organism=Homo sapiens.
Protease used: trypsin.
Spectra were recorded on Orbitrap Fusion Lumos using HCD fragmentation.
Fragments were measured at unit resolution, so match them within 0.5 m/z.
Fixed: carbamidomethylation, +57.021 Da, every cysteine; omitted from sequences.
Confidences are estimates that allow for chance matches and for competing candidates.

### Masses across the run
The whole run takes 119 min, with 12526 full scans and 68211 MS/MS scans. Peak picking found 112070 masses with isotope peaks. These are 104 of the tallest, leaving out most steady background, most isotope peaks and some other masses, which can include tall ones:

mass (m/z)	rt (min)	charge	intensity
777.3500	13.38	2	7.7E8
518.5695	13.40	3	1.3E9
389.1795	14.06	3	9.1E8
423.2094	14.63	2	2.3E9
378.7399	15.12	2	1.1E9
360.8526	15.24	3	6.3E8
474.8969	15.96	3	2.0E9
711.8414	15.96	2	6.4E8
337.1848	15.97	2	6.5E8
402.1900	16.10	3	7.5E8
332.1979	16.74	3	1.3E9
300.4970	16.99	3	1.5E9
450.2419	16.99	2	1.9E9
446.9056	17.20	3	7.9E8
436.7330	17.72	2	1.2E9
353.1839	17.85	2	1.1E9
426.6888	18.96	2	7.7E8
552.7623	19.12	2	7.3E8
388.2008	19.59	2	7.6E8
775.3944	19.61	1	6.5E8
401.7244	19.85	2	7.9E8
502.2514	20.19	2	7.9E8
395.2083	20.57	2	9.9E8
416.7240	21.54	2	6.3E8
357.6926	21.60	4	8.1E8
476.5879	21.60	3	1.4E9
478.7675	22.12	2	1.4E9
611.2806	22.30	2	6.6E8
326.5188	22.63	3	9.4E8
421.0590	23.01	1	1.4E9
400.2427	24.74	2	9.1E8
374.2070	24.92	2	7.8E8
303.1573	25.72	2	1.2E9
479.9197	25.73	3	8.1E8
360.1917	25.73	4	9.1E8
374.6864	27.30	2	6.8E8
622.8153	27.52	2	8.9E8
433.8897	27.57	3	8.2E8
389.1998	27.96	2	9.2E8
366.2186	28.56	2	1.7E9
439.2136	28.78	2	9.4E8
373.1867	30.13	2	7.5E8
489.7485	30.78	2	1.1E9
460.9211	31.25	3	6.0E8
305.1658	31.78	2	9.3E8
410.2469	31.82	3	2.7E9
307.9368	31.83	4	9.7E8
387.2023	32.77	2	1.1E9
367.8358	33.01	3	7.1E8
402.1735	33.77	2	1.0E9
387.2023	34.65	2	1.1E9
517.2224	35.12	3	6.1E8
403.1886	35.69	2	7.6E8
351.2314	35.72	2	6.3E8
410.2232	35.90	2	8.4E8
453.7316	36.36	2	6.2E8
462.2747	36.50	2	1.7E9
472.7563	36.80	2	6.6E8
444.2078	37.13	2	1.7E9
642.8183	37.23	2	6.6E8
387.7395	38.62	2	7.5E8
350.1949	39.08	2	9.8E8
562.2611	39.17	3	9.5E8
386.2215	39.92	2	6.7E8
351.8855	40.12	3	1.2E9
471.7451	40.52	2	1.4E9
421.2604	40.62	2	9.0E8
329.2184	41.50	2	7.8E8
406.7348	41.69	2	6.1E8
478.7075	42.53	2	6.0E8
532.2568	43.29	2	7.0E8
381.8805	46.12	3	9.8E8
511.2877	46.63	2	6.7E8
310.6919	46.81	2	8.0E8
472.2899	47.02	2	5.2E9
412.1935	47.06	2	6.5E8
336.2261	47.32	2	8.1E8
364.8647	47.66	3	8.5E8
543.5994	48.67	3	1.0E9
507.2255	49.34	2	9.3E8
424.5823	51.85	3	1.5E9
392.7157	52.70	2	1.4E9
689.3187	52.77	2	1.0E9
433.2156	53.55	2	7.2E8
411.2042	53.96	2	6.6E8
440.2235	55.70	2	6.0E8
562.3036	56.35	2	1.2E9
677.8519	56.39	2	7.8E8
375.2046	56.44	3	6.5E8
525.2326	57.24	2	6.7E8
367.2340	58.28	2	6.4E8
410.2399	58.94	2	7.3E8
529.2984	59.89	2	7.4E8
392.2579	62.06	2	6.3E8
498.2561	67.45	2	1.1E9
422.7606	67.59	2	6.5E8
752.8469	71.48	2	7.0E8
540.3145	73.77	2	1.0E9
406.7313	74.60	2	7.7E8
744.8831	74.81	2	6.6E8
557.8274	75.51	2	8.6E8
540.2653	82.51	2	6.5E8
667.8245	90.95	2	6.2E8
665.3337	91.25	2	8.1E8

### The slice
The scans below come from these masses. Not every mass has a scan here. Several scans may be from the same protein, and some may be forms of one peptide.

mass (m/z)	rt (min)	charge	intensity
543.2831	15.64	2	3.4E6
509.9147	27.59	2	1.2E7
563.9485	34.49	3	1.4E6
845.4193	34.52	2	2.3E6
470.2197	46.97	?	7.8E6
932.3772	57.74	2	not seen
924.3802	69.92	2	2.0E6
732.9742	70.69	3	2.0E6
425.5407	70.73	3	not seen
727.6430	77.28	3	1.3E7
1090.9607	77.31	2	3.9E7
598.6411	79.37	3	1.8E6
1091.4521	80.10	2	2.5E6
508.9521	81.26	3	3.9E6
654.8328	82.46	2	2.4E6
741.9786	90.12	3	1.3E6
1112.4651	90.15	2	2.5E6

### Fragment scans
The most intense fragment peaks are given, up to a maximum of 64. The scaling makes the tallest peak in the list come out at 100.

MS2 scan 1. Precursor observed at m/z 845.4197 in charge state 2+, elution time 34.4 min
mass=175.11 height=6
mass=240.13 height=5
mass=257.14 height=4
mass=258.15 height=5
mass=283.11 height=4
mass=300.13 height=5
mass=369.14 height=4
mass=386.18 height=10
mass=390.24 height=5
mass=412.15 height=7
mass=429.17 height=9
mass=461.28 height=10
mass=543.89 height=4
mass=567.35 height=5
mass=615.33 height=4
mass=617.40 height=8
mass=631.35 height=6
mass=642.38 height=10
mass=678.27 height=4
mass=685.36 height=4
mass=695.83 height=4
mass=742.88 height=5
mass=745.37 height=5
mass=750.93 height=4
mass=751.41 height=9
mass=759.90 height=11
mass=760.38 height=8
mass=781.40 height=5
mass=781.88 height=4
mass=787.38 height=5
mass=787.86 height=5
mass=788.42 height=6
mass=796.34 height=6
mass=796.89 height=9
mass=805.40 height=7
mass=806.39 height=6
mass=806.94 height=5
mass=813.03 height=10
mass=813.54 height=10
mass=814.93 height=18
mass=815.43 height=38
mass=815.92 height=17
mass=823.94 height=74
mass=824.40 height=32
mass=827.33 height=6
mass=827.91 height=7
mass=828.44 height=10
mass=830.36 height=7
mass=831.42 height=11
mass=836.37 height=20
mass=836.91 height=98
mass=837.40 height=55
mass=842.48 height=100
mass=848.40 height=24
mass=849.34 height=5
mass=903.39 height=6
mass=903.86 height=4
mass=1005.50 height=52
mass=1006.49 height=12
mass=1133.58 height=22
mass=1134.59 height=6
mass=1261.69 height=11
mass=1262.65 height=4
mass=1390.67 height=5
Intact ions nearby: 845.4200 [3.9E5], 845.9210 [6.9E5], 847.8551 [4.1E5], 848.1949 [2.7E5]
Sequence: (+43.01)-QQEQKYPQGVASQR
How sure: probable, 85%
Next best: something else - outside chance, 15%
From: Insulin-like growth factor 2 mRNA-binding protein 2 (IGF2BP2, Q9Y6M1)
Annotation:
y8	842.48
p-H2O++	836.91
p-NH3++	837.40
y9	1005.50
y8-H2O	824.40
b6	848.40
y10	1133.58
y9 isotope	1006.49
y13++	759.90
y11	1261.69
b6-NH3	831.42
y4	461.28
b3	429.17
y6	617.40
b3-NH3	412.15
b6-H2O	830.36
y1	175.11
y10 isotope	1134.59
y11++	631.35
y3	390.24
b2	300.13
b6 isotope	849.34
y12	1390.67
y7	745.37
y10++	567.35
y12++	695.83
b5	685.36
y13-H2O++	750.93
b10++	615.33
y11 isotope	1262.65
b2-NH3	283.11

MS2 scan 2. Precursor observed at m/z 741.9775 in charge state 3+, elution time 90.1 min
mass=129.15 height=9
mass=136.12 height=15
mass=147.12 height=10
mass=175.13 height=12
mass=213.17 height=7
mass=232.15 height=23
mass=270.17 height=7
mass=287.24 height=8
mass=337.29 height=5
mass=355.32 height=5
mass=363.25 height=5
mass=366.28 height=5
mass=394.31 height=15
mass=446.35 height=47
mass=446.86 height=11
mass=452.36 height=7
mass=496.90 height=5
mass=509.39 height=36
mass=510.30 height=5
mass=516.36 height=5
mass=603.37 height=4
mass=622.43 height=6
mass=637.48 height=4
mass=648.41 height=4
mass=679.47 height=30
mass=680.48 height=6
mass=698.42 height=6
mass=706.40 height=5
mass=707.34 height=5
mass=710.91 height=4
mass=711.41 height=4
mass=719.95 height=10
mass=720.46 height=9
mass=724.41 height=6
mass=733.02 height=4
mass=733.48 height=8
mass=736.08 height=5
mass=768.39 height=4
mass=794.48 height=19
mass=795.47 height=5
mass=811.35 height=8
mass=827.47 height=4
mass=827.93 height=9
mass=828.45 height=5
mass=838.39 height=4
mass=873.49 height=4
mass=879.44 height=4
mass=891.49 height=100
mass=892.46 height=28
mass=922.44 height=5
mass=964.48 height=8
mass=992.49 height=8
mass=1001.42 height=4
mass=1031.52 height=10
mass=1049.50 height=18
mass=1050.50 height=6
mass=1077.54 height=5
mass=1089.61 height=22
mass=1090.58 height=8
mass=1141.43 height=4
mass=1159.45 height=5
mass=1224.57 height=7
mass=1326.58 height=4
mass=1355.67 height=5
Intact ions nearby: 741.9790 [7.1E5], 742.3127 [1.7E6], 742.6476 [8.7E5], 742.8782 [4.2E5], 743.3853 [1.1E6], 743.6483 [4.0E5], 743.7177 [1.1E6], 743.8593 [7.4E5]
Sequence: (+43.01)-MGMGNNYSGGYGTPDGLGGYGR
How sure: favoured, 80%
Next best: something else - outside chance, 20%
From: Heterogeneous nuclear ribonucleoprotein H3 (HNRNPH3, P31942), if the peptide is right
Annotation:
y9	891.49
y9++	446.35
y5	509.39
y7	679.47
y9 isotope	892.46
b2 or y2	232.15
y8	794.48
y11	1049.50
imm(Y)	136.12
b1 or y1	175.13
a1	147.12
y11-H2O	1031.52
b7	811.35
y10	992.49
y4	452.36
y15-H2O++	698.42
y7 isotope	680.48
y6	622.43
y11 isotope	1050.50
y5 isotope	510.30
y10++	496.90
b3	363.25
y8 isotope	795.47
y19-H2O++	922.44
y14	1326.58
y9-H2O	873.49
b6	648.41

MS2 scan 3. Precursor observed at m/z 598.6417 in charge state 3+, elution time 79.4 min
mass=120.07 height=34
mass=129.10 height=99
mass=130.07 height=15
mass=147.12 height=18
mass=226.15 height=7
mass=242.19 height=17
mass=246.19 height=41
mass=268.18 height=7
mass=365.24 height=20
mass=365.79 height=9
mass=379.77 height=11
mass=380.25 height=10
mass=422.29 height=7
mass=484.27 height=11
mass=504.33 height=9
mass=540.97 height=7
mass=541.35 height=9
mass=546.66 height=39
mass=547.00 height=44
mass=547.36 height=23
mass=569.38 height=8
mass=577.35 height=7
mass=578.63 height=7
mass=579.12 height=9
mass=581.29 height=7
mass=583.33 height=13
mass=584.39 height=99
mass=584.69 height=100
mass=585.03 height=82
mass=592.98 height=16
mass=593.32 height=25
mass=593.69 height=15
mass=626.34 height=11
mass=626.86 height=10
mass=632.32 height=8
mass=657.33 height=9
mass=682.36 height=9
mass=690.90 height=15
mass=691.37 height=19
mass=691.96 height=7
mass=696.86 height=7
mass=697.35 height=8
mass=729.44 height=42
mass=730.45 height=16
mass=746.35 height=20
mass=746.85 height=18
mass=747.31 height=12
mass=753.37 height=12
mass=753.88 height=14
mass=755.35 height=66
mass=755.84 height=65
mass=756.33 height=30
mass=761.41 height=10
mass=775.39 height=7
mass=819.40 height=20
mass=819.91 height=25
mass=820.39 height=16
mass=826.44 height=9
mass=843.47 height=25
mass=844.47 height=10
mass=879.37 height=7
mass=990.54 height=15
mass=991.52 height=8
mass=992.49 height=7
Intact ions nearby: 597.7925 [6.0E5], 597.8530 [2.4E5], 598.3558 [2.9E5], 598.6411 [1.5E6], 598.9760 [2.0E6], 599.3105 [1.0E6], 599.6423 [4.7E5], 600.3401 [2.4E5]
Sequence: (+43.01)-LKEENFFNPKEEVK
How sure: favoured, 75%
Next best: LK(+43.01)EENFFNPKEEVK - outside chance, 10%; something else - outside chance, 15%
Localization is not certain.
From: Insulin-like growth factor 2 mRNA-binding protein 2 (IGF2BP2, Q9Y6M1)
Annotation for the first candidate:
a1 or y1-H2O	129.10
y12++	755.35
y13+++	547.00
y6	729.44
y2	246.19
imm(F)	120.07
y7	843.47
y13++	819.91
y6++	365.24
y1	147.12
y6 isotope	730.45
p-H2O+++	592.98
y11++	690.90
y8	990.54
y10++	626.34
y7 isotope	844.47
y9+++	380.25
y4	504.33
b5	657.33
y5	632.32
y8 isotope	991.52
y9++	569.38
y7++	422.29
b2-NH3	268.18

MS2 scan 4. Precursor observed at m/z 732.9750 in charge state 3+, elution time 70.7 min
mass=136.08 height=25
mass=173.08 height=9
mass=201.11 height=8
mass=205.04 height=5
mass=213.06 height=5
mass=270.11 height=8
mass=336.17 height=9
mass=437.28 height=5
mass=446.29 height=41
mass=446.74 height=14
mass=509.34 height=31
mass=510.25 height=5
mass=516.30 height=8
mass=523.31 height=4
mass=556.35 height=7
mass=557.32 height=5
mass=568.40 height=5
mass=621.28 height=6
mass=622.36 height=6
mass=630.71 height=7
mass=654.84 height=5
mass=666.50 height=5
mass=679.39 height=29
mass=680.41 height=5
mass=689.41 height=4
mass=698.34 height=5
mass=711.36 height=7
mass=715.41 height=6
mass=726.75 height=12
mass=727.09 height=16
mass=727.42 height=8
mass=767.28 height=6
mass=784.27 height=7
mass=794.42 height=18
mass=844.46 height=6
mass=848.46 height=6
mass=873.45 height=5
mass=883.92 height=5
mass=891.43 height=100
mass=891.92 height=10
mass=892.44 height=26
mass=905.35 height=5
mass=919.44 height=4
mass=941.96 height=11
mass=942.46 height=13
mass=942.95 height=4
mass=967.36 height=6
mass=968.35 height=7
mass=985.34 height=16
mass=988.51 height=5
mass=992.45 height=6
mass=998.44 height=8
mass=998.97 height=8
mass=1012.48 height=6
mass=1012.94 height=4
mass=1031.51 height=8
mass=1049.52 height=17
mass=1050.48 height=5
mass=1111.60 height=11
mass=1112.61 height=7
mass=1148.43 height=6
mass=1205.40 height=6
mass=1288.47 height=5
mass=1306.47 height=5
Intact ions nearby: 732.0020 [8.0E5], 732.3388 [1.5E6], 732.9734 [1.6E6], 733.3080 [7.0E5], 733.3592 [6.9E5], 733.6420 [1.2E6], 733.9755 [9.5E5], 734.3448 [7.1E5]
Sequence: M(+15.99)GMGNNYSGGYGTPDGLGGYGR
How sure: favoured, 75%
Next best: MGM(+15.99)GNNYSGGYGTPDGLGGYGR - outside chance, 20%
Localization is not certain.
From: Heterogeneous nuclear ribonucleoprotein H3 (HNRNPH3, P31942)
Annotation for the first candidate:
y9	891.43
y9++	446.29
y5	509.34
y7	679.39
imm(Y)	136.08
y8	794.42
y11	1049.52
b10	985.34
p-H2O+++	727.09
b3	336.17
y11-H2O	1031.51
y11-H2O++	516.30
b10-NH3	968.35
b7	784.27
b10-H2O	967.36
b6	621.28
b12	1205.40
y10	992.45
b7-NH3	767.28
b11	1148.43
y5 isotope	510.25
y7 isotope	680.41
y15-H2O++	698.34
b13-H2O	1288.47
b13	1306.47
y11 isotope	1050.48
b2	205.04
y14-H2O++	654.84

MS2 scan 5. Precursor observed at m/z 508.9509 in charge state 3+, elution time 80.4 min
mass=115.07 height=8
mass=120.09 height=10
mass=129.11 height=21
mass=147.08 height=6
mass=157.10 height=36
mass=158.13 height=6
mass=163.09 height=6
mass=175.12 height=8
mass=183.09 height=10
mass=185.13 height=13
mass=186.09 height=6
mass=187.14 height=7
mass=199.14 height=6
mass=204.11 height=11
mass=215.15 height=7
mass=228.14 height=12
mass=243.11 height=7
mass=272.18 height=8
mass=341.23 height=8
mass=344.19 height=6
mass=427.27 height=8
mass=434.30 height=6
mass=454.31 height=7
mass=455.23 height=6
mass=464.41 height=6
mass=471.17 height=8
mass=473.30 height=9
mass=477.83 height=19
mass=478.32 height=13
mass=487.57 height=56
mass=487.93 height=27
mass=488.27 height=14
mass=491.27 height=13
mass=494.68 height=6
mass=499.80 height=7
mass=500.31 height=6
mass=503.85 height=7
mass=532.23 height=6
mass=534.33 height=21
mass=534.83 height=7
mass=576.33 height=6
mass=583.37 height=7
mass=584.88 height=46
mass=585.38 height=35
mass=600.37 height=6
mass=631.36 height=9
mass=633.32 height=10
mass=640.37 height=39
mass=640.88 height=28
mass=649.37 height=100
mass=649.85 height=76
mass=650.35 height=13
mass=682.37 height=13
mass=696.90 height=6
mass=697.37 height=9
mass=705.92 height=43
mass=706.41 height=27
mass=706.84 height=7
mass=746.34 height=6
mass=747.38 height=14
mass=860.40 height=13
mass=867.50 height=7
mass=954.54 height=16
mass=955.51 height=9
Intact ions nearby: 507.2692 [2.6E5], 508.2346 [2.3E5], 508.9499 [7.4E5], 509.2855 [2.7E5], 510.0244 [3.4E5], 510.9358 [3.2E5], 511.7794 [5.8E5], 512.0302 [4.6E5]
Sequence: (+43.01)-AIETLSGKVELHGK
How sure: probable, 85%
Next best: something else - outside chance, 15%
From: Insulin-like growth factor 2 mRNA-binding protein 2 (IGF2BP2, Q9Y6M1)
Annotation:
y12++	649.37
y11++	584.88
y13++	705.92
b6-H2O or y12-H2O++	640.37
y1-H2O	129.11
y10++	534.33
y9++	477.83
y9	954.54
y6	682.37
b2	228.14
y2	204.11
y9 isotope	955.51
y13+++	471.17
y3	341.23
b1	115.07
y8	867.50
y5	583.37
y2-NH3	187.14
y4	454.31
y1	147.08
y13-H2O++	696.90
y8++	434.30

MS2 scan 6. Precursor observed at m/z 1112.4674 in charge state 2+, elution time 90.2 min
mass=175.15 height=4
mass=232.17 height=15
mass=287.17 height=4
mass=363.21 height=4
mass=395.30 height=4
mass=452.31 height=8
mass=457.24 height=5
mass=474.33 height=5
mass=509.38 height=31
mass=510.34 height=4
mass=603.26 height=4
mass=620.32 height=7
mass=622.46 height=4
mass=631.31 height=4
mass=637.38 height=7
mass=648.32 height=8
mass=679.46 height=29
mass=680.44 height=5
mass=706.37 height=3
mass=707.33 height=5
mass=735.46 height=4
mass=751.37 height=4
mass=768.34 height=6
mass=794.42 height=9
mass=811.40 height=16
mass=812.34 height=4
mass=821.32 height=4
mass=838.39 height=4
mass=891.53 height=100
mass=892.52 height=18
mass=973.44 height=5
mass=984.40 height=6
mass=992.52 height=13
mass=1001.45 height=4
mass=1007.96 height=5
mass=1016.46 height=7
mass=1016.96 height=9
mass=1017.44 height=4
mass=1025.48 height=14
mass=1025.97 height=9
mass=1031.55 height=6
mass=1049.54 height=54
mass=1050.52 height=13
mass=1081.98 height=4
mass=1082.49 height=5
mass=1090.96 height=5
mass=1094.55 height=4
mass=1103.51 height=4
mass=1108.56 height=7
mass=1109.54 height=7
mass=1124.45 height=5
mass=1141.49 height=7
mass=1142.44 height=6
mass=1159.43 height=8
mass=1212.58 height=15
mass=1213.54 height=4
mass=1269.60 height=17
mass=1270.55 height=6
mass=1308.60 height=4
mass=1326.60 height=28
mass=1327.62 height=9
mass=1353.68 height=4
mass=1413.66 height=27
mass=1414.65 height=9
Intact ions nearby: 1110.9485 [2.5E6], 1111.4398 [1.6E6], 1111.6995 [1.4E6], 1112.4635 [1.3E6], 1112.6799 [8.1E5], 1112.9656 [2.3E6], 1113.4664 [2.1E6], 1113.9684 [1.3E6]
Sequence: (+43.01)-MGMGNNYSGGYGTPDGLGGYGR
How sure: favoured, 80%
Next best: something else - outside chance, 20%
From: Heterogeneous nuclear ribonucleoprotein H3 (HNRNPH3, P31942), if the peptide is right
Annotation:
y9	891.53
y11	1049.54
y5	509.38
y7	679.46
y14	1326.60
y15	1413.66
y9 isotope	892.52
y13	1269.60
b7	811.40
y2 or b2	232.17
y12	1212.58
y21++	1025.48
y11 isotope	1050.52
y10	992.52
y14 isotope	1327.62
y15 isotope	1414.65
y8	794.42
y4	452.31
b6	648.32
a6	620.32
y13 isotope	1270.55
a10	984.40
y11-H2O	1031.55
y7 isotope	680.44
y15++	707.33
y3	395.30
b6-NH3	631.31
y5 isotope	510.34
y6	622.46
b3	363.21
y14-H2O	1308.60
y12 isotope	1213.54
p-H2O++	1103.51
b7 isotope	812.34

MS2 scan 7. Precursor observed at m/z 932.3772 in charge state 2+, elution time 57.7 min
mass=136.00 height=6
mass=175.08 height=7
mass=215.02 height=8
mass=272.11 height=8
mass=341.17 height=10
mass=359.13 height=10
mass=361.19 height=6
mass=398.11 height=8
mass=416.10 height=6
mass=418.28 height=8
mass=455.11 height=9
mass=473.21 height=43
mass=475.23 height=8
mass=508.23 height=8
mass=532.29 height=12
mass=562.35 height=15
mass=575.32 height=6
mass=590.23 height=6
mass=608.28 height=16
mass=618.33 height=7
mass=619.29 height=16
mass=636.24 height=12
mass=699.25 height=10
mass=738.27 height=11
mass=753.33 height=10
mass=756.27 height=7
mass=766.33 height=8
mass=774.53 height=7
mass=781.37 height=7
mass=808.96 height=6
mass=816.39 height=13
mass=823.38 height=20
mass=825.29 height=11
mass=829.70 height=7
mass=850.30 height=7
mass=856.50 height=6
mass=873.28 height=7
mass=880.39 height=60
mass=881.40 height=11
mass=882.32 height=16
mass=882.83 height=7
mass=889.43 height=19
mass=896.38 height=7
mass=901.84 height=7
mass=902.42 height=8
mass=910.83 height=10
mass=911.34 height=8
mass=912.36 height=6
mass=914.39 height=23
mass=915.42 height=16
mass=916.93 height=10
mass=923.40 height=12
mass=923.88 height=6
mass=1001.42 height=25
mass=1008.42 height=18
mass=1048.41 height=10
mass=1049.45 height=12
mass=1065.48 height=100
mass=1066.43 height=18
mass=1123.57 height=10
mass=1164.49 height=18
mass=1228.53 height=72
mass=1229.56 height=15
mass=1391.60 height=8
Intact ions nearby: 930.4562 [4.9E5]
Sequence: (+43.01)-GGGGSGGYYGQGGM(+15.99)SGGGWR
How sure: favoured, 80%
Next best: something else - outside chance, 20%
From: Heterogeneous nuclear ribonucleoprotein H3 (HNRNPH3, P31942), if the peptide is right
Annotation:
y11	1065.48
y12	1228.53
y9	880.39
b7	473.21
y8	823.38
y11 isotope	1066.43
y10	1008.42
y19++	882.32
y6	619.29
a8	608.28
y12 isotope	1229.56
y17-H2O++	816.39
b8	636.24
y5	532.29
p-H2O++	923.40
y9 isotope	881.40
y17++	825.29
y15++	753.33
b5-H2O	341.17
y11-NH3	1048.41
b5	359.13
b7-H2O	455.11
b4	272.11
y7	766.33
y4	475.23
b6-H2O	398.11
b3	215.02
y13	1391.60
y3	418.28
b8-H2O	618.33
y1	175.08
b9-H2O	781.37
y2	361.19
b6	416.10
b10	856.50
imm(Y)	136.00

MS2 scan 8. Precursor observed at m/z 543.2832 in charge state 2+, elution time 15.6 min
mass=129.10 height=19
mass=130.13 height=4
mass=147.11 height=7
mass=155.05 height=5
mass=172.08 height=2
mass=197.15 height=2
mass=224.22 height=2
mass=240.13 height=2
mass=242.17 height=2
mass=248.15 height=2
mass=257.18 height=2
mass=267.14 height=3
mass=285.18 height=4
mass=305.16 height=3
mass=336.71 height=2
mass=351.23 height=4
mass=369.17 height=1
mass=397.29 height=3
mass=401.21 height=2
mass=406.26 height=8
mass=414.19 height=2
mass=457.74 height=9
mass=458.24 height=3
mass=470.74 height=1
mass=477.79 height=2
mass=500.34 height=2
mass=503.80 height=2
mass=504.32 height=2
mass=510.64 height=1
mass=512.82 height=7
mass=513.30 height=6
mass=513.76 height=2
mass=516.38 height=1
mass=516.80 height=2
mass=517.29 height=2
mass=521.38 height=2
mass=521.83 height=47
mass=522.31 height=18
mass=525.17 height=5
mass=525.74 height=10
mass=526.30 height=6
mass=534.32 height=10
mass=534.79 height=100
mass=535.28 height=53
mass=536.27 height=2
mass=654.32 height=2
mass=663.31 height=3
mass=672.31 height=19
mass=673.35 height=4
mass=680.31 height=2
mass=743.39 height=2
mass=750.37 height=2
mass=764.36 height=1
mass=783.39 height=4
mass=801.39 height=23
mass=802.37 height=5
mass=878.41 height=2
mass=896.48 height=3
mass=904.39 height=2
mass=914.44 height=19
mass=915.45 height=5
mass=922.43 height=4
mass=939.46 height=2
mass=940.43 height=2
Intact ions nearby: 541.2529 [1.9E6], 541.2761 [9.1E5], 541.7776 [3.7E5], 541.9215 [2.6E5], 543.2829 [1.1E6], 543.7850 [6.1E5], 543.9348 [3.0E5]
Sequence: (+43.01)-KIEHETGTK
How sure: favoured, 75%
Next best: K(+43.01)IEHETGTK - outside chance, 10%
Localization is not certain.
From: Insulin-like growth factor 2 mRNA-binding protein 2 (IGF2BP2, Q9Y6M1)
Annotation for the first candidate:
y5	535.28
y7	801.39
y8	914.44
y1-H2O	129.10
y6	672.31
p-H2O++	534.32
y8++	457.74
y4	406.26
y1	147.11
y8 isotope	915.45
y7 isotope	802.37
b8-NH3	922.43
y7-H2O	783.39
y6 isotope	673.35
b2	285.18
b3-NH3	397.29
b2-H2O	267.14
y3	305.16
b5-NH3	663.31
y8-H2O	896.48
y5-H2O	517.29
y2	248.15
b8	939.46
b1	172.08
b3	414.19
y5 isotope	536.27

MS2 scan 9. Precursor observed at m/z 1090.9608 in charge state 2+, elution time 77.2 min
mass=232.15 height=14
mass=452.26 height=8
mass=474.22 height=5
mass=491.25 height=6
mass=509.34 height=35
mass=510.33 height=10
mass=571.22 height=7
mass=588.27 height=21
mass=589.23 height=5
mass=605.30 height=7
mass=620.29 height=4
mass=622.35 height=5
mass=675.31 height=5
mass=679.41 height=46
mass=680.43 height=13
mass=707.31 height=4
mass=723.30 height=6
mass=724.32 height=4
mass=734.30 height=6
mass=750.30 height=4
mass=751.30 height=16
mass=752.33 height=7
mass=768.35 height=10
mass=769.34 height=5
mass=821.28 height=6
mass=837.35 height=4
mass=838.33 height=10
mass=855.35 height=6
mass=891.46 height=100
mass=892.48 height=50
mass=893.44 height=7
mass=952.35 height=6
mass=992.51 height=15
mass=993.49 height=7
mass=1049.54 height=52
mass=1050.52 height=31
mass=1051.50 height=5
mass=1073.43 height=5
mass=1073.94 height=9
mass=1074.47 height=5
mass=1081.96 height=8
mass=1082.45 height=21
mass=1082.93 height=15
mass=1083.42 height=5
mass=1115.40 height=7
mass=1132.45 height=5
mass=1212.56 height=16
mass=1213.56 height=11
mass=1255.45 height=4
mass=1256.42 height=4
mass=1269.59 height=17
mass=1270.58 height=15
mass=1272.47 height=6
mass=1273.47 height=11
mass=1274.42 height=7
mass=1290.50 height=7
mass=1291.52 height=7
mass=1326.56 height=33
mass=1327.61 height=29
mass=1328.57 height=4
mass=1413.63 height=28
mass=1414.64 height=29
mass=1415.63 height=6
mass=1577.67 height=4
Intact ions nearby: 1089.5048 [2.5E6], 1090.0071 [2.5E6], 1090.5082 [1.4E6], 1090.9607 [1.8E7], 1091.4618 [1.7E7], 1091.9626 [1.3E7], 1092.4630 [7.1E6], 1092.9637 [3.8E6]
Sequence: MGMGNNYSGGYGTPDGLGGYGR
How sure: secure, 99%
From: Heterogeneous nuclear ribonucleoprotein H3 (HNRNPH3, P31942)
Annotation:
y9	891.46
y11	1049.54
y9 isotope	892.48
y7	679.41
y5	509.34
y14	1326.56
y11 isotope	1050.52
y14 isotope	1327.61
y15 isotope	1414.64
y15	1413.63
b6-NH3	588.27
y13	1269.59
y12	1212.56
b7-NH3	751.30
y13 isotope	1270.58
p-NH3++	1082.93
y10	992.51
y2	232.15
y7 isotope	680.43
y12 isotope	1213.56
b13-NH3	1273.47
b7	768.35
y5 isotope	510.33
b8-NH3	838.33
y4	452.26
p-H2O++	1081.96
b11-NH3	1115.40
b13	1290.50
b13 isotope	1291.52
b13-NH3 isotope	1274.42
b7-NH3 isotope	752.33
y10 isotope	993.49
b13-H2O	1272.47
b8	855.35
b10-NH3	952.35
b6-NH3 isotope	589.23
b5-NH3	474.22
b11	1132.45
y6	622.35
b7 isotope	769.34
y15++	707.31
b8-H2O	837.35
b7-H2O	750.30

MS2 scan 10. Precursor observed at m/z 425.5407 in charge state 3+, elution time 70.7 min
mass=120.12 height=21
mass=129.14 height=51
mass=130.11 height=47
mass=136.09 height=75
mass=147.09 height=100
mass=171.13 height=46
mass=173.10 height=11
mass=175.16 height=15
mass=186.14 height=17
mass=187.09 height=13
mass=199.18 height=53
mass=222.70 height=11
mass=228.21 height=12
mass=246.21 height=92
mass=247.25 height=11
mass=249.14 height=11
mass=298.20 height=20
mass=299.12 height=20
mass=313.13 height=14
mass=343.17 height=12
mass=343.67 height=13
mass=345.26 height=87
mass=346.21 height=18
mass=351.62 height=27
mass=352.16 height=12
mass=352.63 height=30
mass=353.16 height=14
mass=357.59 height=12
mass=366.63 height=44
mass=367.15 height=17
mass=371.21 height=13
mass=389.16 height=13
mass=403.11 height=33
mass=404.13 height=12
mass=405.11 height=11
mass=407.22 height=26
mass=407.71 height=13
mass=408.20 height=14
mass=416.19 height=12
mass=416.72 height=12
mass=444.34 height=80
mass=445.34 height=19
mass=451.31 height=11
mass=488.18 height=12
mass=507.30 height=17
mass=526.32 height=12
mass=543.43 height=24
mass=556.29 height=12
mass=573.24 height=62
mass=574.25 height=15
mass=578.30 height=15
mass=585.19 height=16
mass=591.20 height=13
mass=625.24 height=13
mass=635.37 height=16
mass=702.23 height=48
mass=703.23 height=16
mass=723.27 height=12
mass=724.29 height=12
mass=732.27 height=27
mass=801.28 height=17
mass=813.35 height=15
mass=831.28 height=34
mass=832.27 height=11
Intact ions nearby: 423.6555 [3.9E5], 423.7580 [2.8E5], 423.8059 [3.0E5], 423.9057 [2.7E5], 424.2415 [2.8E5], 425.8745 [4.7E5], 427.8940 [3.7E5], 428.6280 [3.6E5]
Sequence: EEADQEERIR
How sure: outside chance, 25%
Next best: QALMEEQVNGR - outside chance, 10%; something else - favoured, 65%
The fragments do not clearly separate these candidates.
From: Isoform 2 of Epsin-1 (EPN1, Q9Y6I3-1) (or a close relative), if the peptide is right
Annotation for the first candidate:
y3	444.34
b6 or y5	702.23
b7	831.28
b6++ or y5++	351.62
y3 isotope	445.34
y1	175.16
b7++ or y6++	416.19
b7 isotope	832.27

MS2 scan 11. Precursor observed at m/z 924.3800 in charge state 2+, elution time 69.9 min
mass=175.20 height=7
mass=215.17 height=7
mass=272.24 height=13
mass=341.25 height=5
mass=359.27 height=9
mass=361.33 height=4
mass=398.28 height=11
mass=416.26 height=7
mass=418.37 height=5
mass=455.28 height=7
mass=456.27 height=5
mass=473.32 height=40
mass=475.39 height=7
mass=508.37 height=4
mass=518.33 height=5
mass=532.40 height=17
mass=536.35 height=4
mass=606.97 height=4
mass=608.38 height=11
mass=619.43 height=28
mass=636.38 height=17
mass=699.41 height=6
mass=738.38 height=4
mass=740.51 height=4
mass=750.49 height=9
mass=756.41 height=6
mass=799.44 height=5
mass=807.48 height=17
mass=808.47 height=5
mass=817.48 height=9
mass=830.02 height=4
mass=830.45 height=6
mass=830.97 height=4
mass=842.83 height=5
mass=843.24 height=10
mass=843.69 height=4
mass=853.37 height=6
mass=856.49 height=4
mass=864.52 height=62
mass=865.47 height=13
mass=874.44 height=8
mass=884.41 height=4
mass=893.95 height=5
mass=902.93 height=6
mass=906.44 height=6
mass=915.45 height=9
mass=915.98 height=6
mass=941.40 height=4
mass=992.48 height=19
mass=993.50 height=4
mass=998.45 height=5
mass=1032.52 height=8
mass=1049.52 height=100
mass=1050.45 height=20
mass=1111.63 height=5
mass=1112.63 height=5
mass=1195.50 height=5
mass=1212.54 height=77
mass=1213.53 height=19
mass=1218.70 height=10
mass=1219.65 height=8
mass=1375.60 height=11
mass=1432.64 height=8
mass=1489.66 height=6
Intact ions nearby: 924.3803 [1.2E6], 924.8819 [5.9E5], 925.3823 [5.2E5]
Sequence: (+43.01)-GGGGSGGYYGQGGMSGGGWR
How sure: probable, 85%
Next best: something else - outside chance, 15%
From: Heterogeneous nuclear ribonucleoprotein H3 (HNRNPH3, P31942)
Annotation:
y11	1049.52
y12	1212.54
y9	864.52
b7	473.32
y6	619.43
y11 isotope	1050.45
y12 isotope	1213.53
y10	992.48
y8	807.48
y5	532.40
b8	636.38
y9 isotope	865.47
b4	272.24
b6-H2O	398.28
a8	608.38
y13	1375.60
b5	359.27
y7	750.49
y17++	817.48
p-H2O++	915.45
y14	1432.64
y11-NH3	1032.52
y19++	874.44
y4	475.39
y1	175.20
b7-H2O	455.28
b3	215.17
b6	416.26
y15	1489.66
b5-H2O	341.25
b9	799.44
y8 isotope	808.47
y3	418.37
b10	856.49
y12++	606.97
y10 isotope	993.50
y2	361.33

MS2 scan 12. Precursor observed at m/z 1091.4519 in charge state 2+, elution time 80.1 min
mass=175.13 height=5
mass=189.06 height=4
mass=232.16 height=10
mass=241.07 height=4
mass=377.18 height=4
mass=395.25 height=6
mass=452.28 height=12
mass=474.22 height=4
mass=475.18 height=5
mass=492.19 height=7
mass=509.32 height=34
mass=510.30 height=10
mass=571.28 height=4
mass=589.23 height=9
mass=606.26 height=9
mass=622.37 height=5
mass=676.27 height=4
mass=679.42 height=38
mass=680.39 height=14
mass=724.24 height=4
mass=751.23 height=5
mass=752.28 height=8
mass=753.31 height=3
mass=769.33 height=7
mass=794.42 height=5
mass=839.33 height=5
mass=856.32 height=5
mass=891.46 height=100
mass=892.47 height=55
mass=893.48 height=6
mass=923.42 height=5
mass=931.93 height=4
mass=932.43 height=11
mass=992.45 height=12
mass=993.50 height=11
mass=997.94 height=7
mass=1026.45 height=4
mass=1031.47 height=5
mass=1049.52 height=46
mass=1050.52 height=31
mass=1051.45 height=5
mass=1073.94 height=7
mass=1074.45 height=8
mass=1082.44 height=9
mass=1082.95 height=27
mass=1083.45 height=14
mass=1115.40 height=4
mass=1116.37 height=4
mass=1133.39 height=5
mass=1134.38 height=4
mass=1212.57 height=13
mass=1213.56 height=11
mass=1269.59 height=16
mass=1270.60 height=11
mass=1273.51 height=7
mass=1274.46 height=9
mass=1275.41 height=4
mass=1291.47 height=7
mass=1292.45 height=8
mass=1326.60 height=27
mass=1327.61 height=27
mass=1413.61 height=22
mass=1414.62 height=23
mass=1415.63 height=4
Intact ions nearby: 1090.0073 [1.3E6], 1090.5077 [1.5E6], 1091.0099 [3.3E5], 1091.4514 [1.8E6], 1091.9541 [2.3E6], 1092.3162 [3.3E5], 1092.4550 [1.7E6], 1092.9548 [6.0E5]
Against scan 9, this peptide measures about 0.98 Da heavier. Recurring here: scan 9's y7, y9, y10, y11, y12, y13, y14 and y15.
Sequence: MGMGN(+0.98)NYSGGYGTPDGLGGYGR
How sure: favoured, 80%
Next best: MGMGNN(+0.98)YSGGYGTPDGLGGYGR - outside chance, 15%
Localization is not certain.
From: Heterogeneous nuclear ribonucleoprotein H3 (HNRNPH3, P31942)
Annotation for the first candidate:
y9	891.46
y9 isotope	892.47
y11	1049.52
y7	679.42
y5	509.32
y11 isotope	1050.52
y14	1326.60
y14 isotope	1327.61
y15 isotope	1414.62
y15	1413.61
y13	1269.59
y7 isotope	680.39
y12	1212.57
y10	992.45
y4	452.28
y13 isotope	1270.60
y12 isotope	1213.56
y2	232.16
y5 isotope	510.30
b13-NH3	1274.46
b6-NH3	589.23
p-H2O++	1082.44
b6	606.26
b7-NH3	752.28
b7	769.33
b13	1291.47
b13-H2O	1273.51
y3	395.25
y8	794.42
y1	175.13
y6	622.37
y11-H2O	1031.47
b11	1133.39
b5-NH3	475.18
b7-H2O	751.23
b8	856.32
b8-NH3	839.33
b2	189.06
b11-NH3	1116.37
b11-H2O	1115.40
b5-H2O	474.22
y19++	931.93
b13-NH3 isotope	1275.41
b11 isotope	1134.38
b7-NH3 isotope	753.31

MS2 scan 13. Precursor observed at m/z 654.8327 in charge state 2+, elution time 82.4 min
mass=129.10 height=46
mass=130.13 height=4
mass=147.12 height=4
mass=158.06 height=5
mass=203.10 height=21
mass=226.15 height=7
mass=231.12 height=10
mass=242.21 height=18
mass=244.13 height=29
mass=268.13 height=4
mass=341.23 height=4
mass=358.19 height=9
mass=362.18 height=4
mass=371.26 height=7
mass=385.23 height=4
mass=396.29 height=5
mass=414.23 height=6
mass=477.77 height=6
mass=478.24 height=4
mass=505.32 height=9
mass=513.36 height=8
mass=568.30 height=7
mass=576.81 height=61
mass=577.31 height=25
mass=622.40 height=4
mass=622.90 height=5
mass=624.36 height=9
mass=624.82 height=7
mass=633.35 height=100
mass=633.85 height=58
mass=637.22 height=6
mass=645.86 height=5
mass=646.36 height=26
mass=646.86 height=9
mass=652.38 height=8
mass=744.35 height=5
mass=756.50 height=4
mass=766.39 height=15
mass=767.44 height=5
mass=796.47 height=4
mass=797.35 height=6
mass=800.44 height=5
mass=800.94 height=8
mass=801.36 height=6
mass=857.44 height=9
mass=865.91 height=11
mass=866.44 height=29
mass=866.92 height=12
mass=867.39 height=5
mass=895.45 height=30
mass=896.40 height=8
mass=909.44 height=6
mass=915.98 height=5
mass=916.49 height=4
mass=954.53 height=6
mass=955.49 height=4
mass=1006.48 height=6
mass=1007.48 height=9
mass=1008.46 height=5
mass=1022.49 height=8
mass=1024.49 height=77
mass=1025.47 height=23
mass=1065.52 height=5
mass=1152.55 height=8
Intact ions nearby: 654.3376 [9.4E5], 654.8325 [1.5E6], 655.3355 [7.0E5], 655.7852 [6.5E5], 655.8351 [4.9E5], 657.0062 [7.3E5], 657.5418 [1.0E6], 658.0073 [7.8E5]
Sequence: (+43.01)-LKEENFFNPK
How sure: probable, 85%
Next best: something else - outside chance, 15%
From: Insulin-like growth factor 2 mRNA-binding protein 2 (IGF2BP2, Q9Y6M1)
Annotation:
y8	1024.49
y9++	576.81
a1	129.10
y7	895.45
y2	244.13
y8 isotope	1025.47
y6	766.39
y3	358.19
y8-NH3	1007.48
y4	505.32
y7 isotope	896.40
y9	1152.55
y5	652.38
y2-H2O	226.15
y8-H2O	1006.48
b3	414.23
b8	1065.52
y8-NH3 isotope	1008.46
b3-H2O	396.29
p-H2O++	645.86
y6 isotope	767.44
y3-NH3	341.23
b2-NH3	268.13
y1	147.12

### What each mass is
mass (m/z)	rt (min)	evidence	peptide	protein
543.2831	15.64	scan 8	(+43.01)-KIEHETGTK (site uncertain)	IGF2BP2
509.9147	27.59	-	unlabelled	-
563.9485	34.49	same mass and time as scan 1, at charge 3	(+43.01)-QQEQKYPQGVASQR	IGF2BP2
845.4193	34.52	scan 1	(+43.01)-QQEQKYPQGVASQR	IGF2BP2
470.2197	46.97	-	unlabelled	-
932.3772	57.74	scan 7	(+43.01)-GGGGSGGYYGQGGM(+15.99)SGGGWR (uncertain)	HNRNPH3, if the peptide is right
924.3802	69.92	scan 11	(+43.01)-GGGGSGGYYGQGGMSGGGWR	HNRNPH3
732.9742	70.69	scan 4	M(+15.99)GMGNNYSGGYGTPDGLGGYGR (site uncertain)	HNRNPH3
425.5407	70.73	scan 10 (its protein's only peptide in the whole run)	EEADQEERIR (only a guess)	EPN1 (or a close relative), if the peptide is right (rests on one peptide)
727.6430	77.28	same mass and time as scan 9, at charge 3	MGMGNNYSGGYGTPDGLGGYGR	HNRNPH3
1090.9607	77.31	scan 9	MGMGNNYSGGYGTPDGLGGYGR	HNRNPH3
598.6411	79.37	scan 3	(+43.01)-LKEENFFNPKEEVK (site uncertain)	IGF2BP2
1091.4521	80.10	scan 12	MGMGN(+0.98)NYSGGYGTPDGLGGYGR (site uncertain)	HNRNPH3
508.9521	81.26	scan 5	(+43.01)-AIETLSGKVELHGK	IGF2BP2
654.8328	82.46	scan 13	(+43.01)-LKEENFFNPK	IGF2BP2
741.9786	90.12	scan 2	(+43.01)-MGMGNNYSGGYGTPDGLGGYGR (uncertain)	HNRNPH3, if the peptide is right
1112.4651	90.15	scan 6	(+43.01)-MGMGNNYSGGYGTPDGLGGYGR (uncertain)	HNRNPH3, if the peptide is right

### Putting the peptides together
- Scans 1, 3, 5, 8 and 13: 5 peptides of Insulin-like growth factor 2 mRNA-binding protein 2 (IGF2BP2, Q9Y6M1). These scans cover residues 54-67, 299-307, 496-509 and 584-597 of its 599 residues.
- Scans 4, 9, 11 and 12: 2 peptides of Heterogeneous nuclear ribonucleoprotein H3 (HNRNPH3, P31942). These scans cover residues 302-343 of its 346 residues. Scans 2, 6 and 7 may belong here too.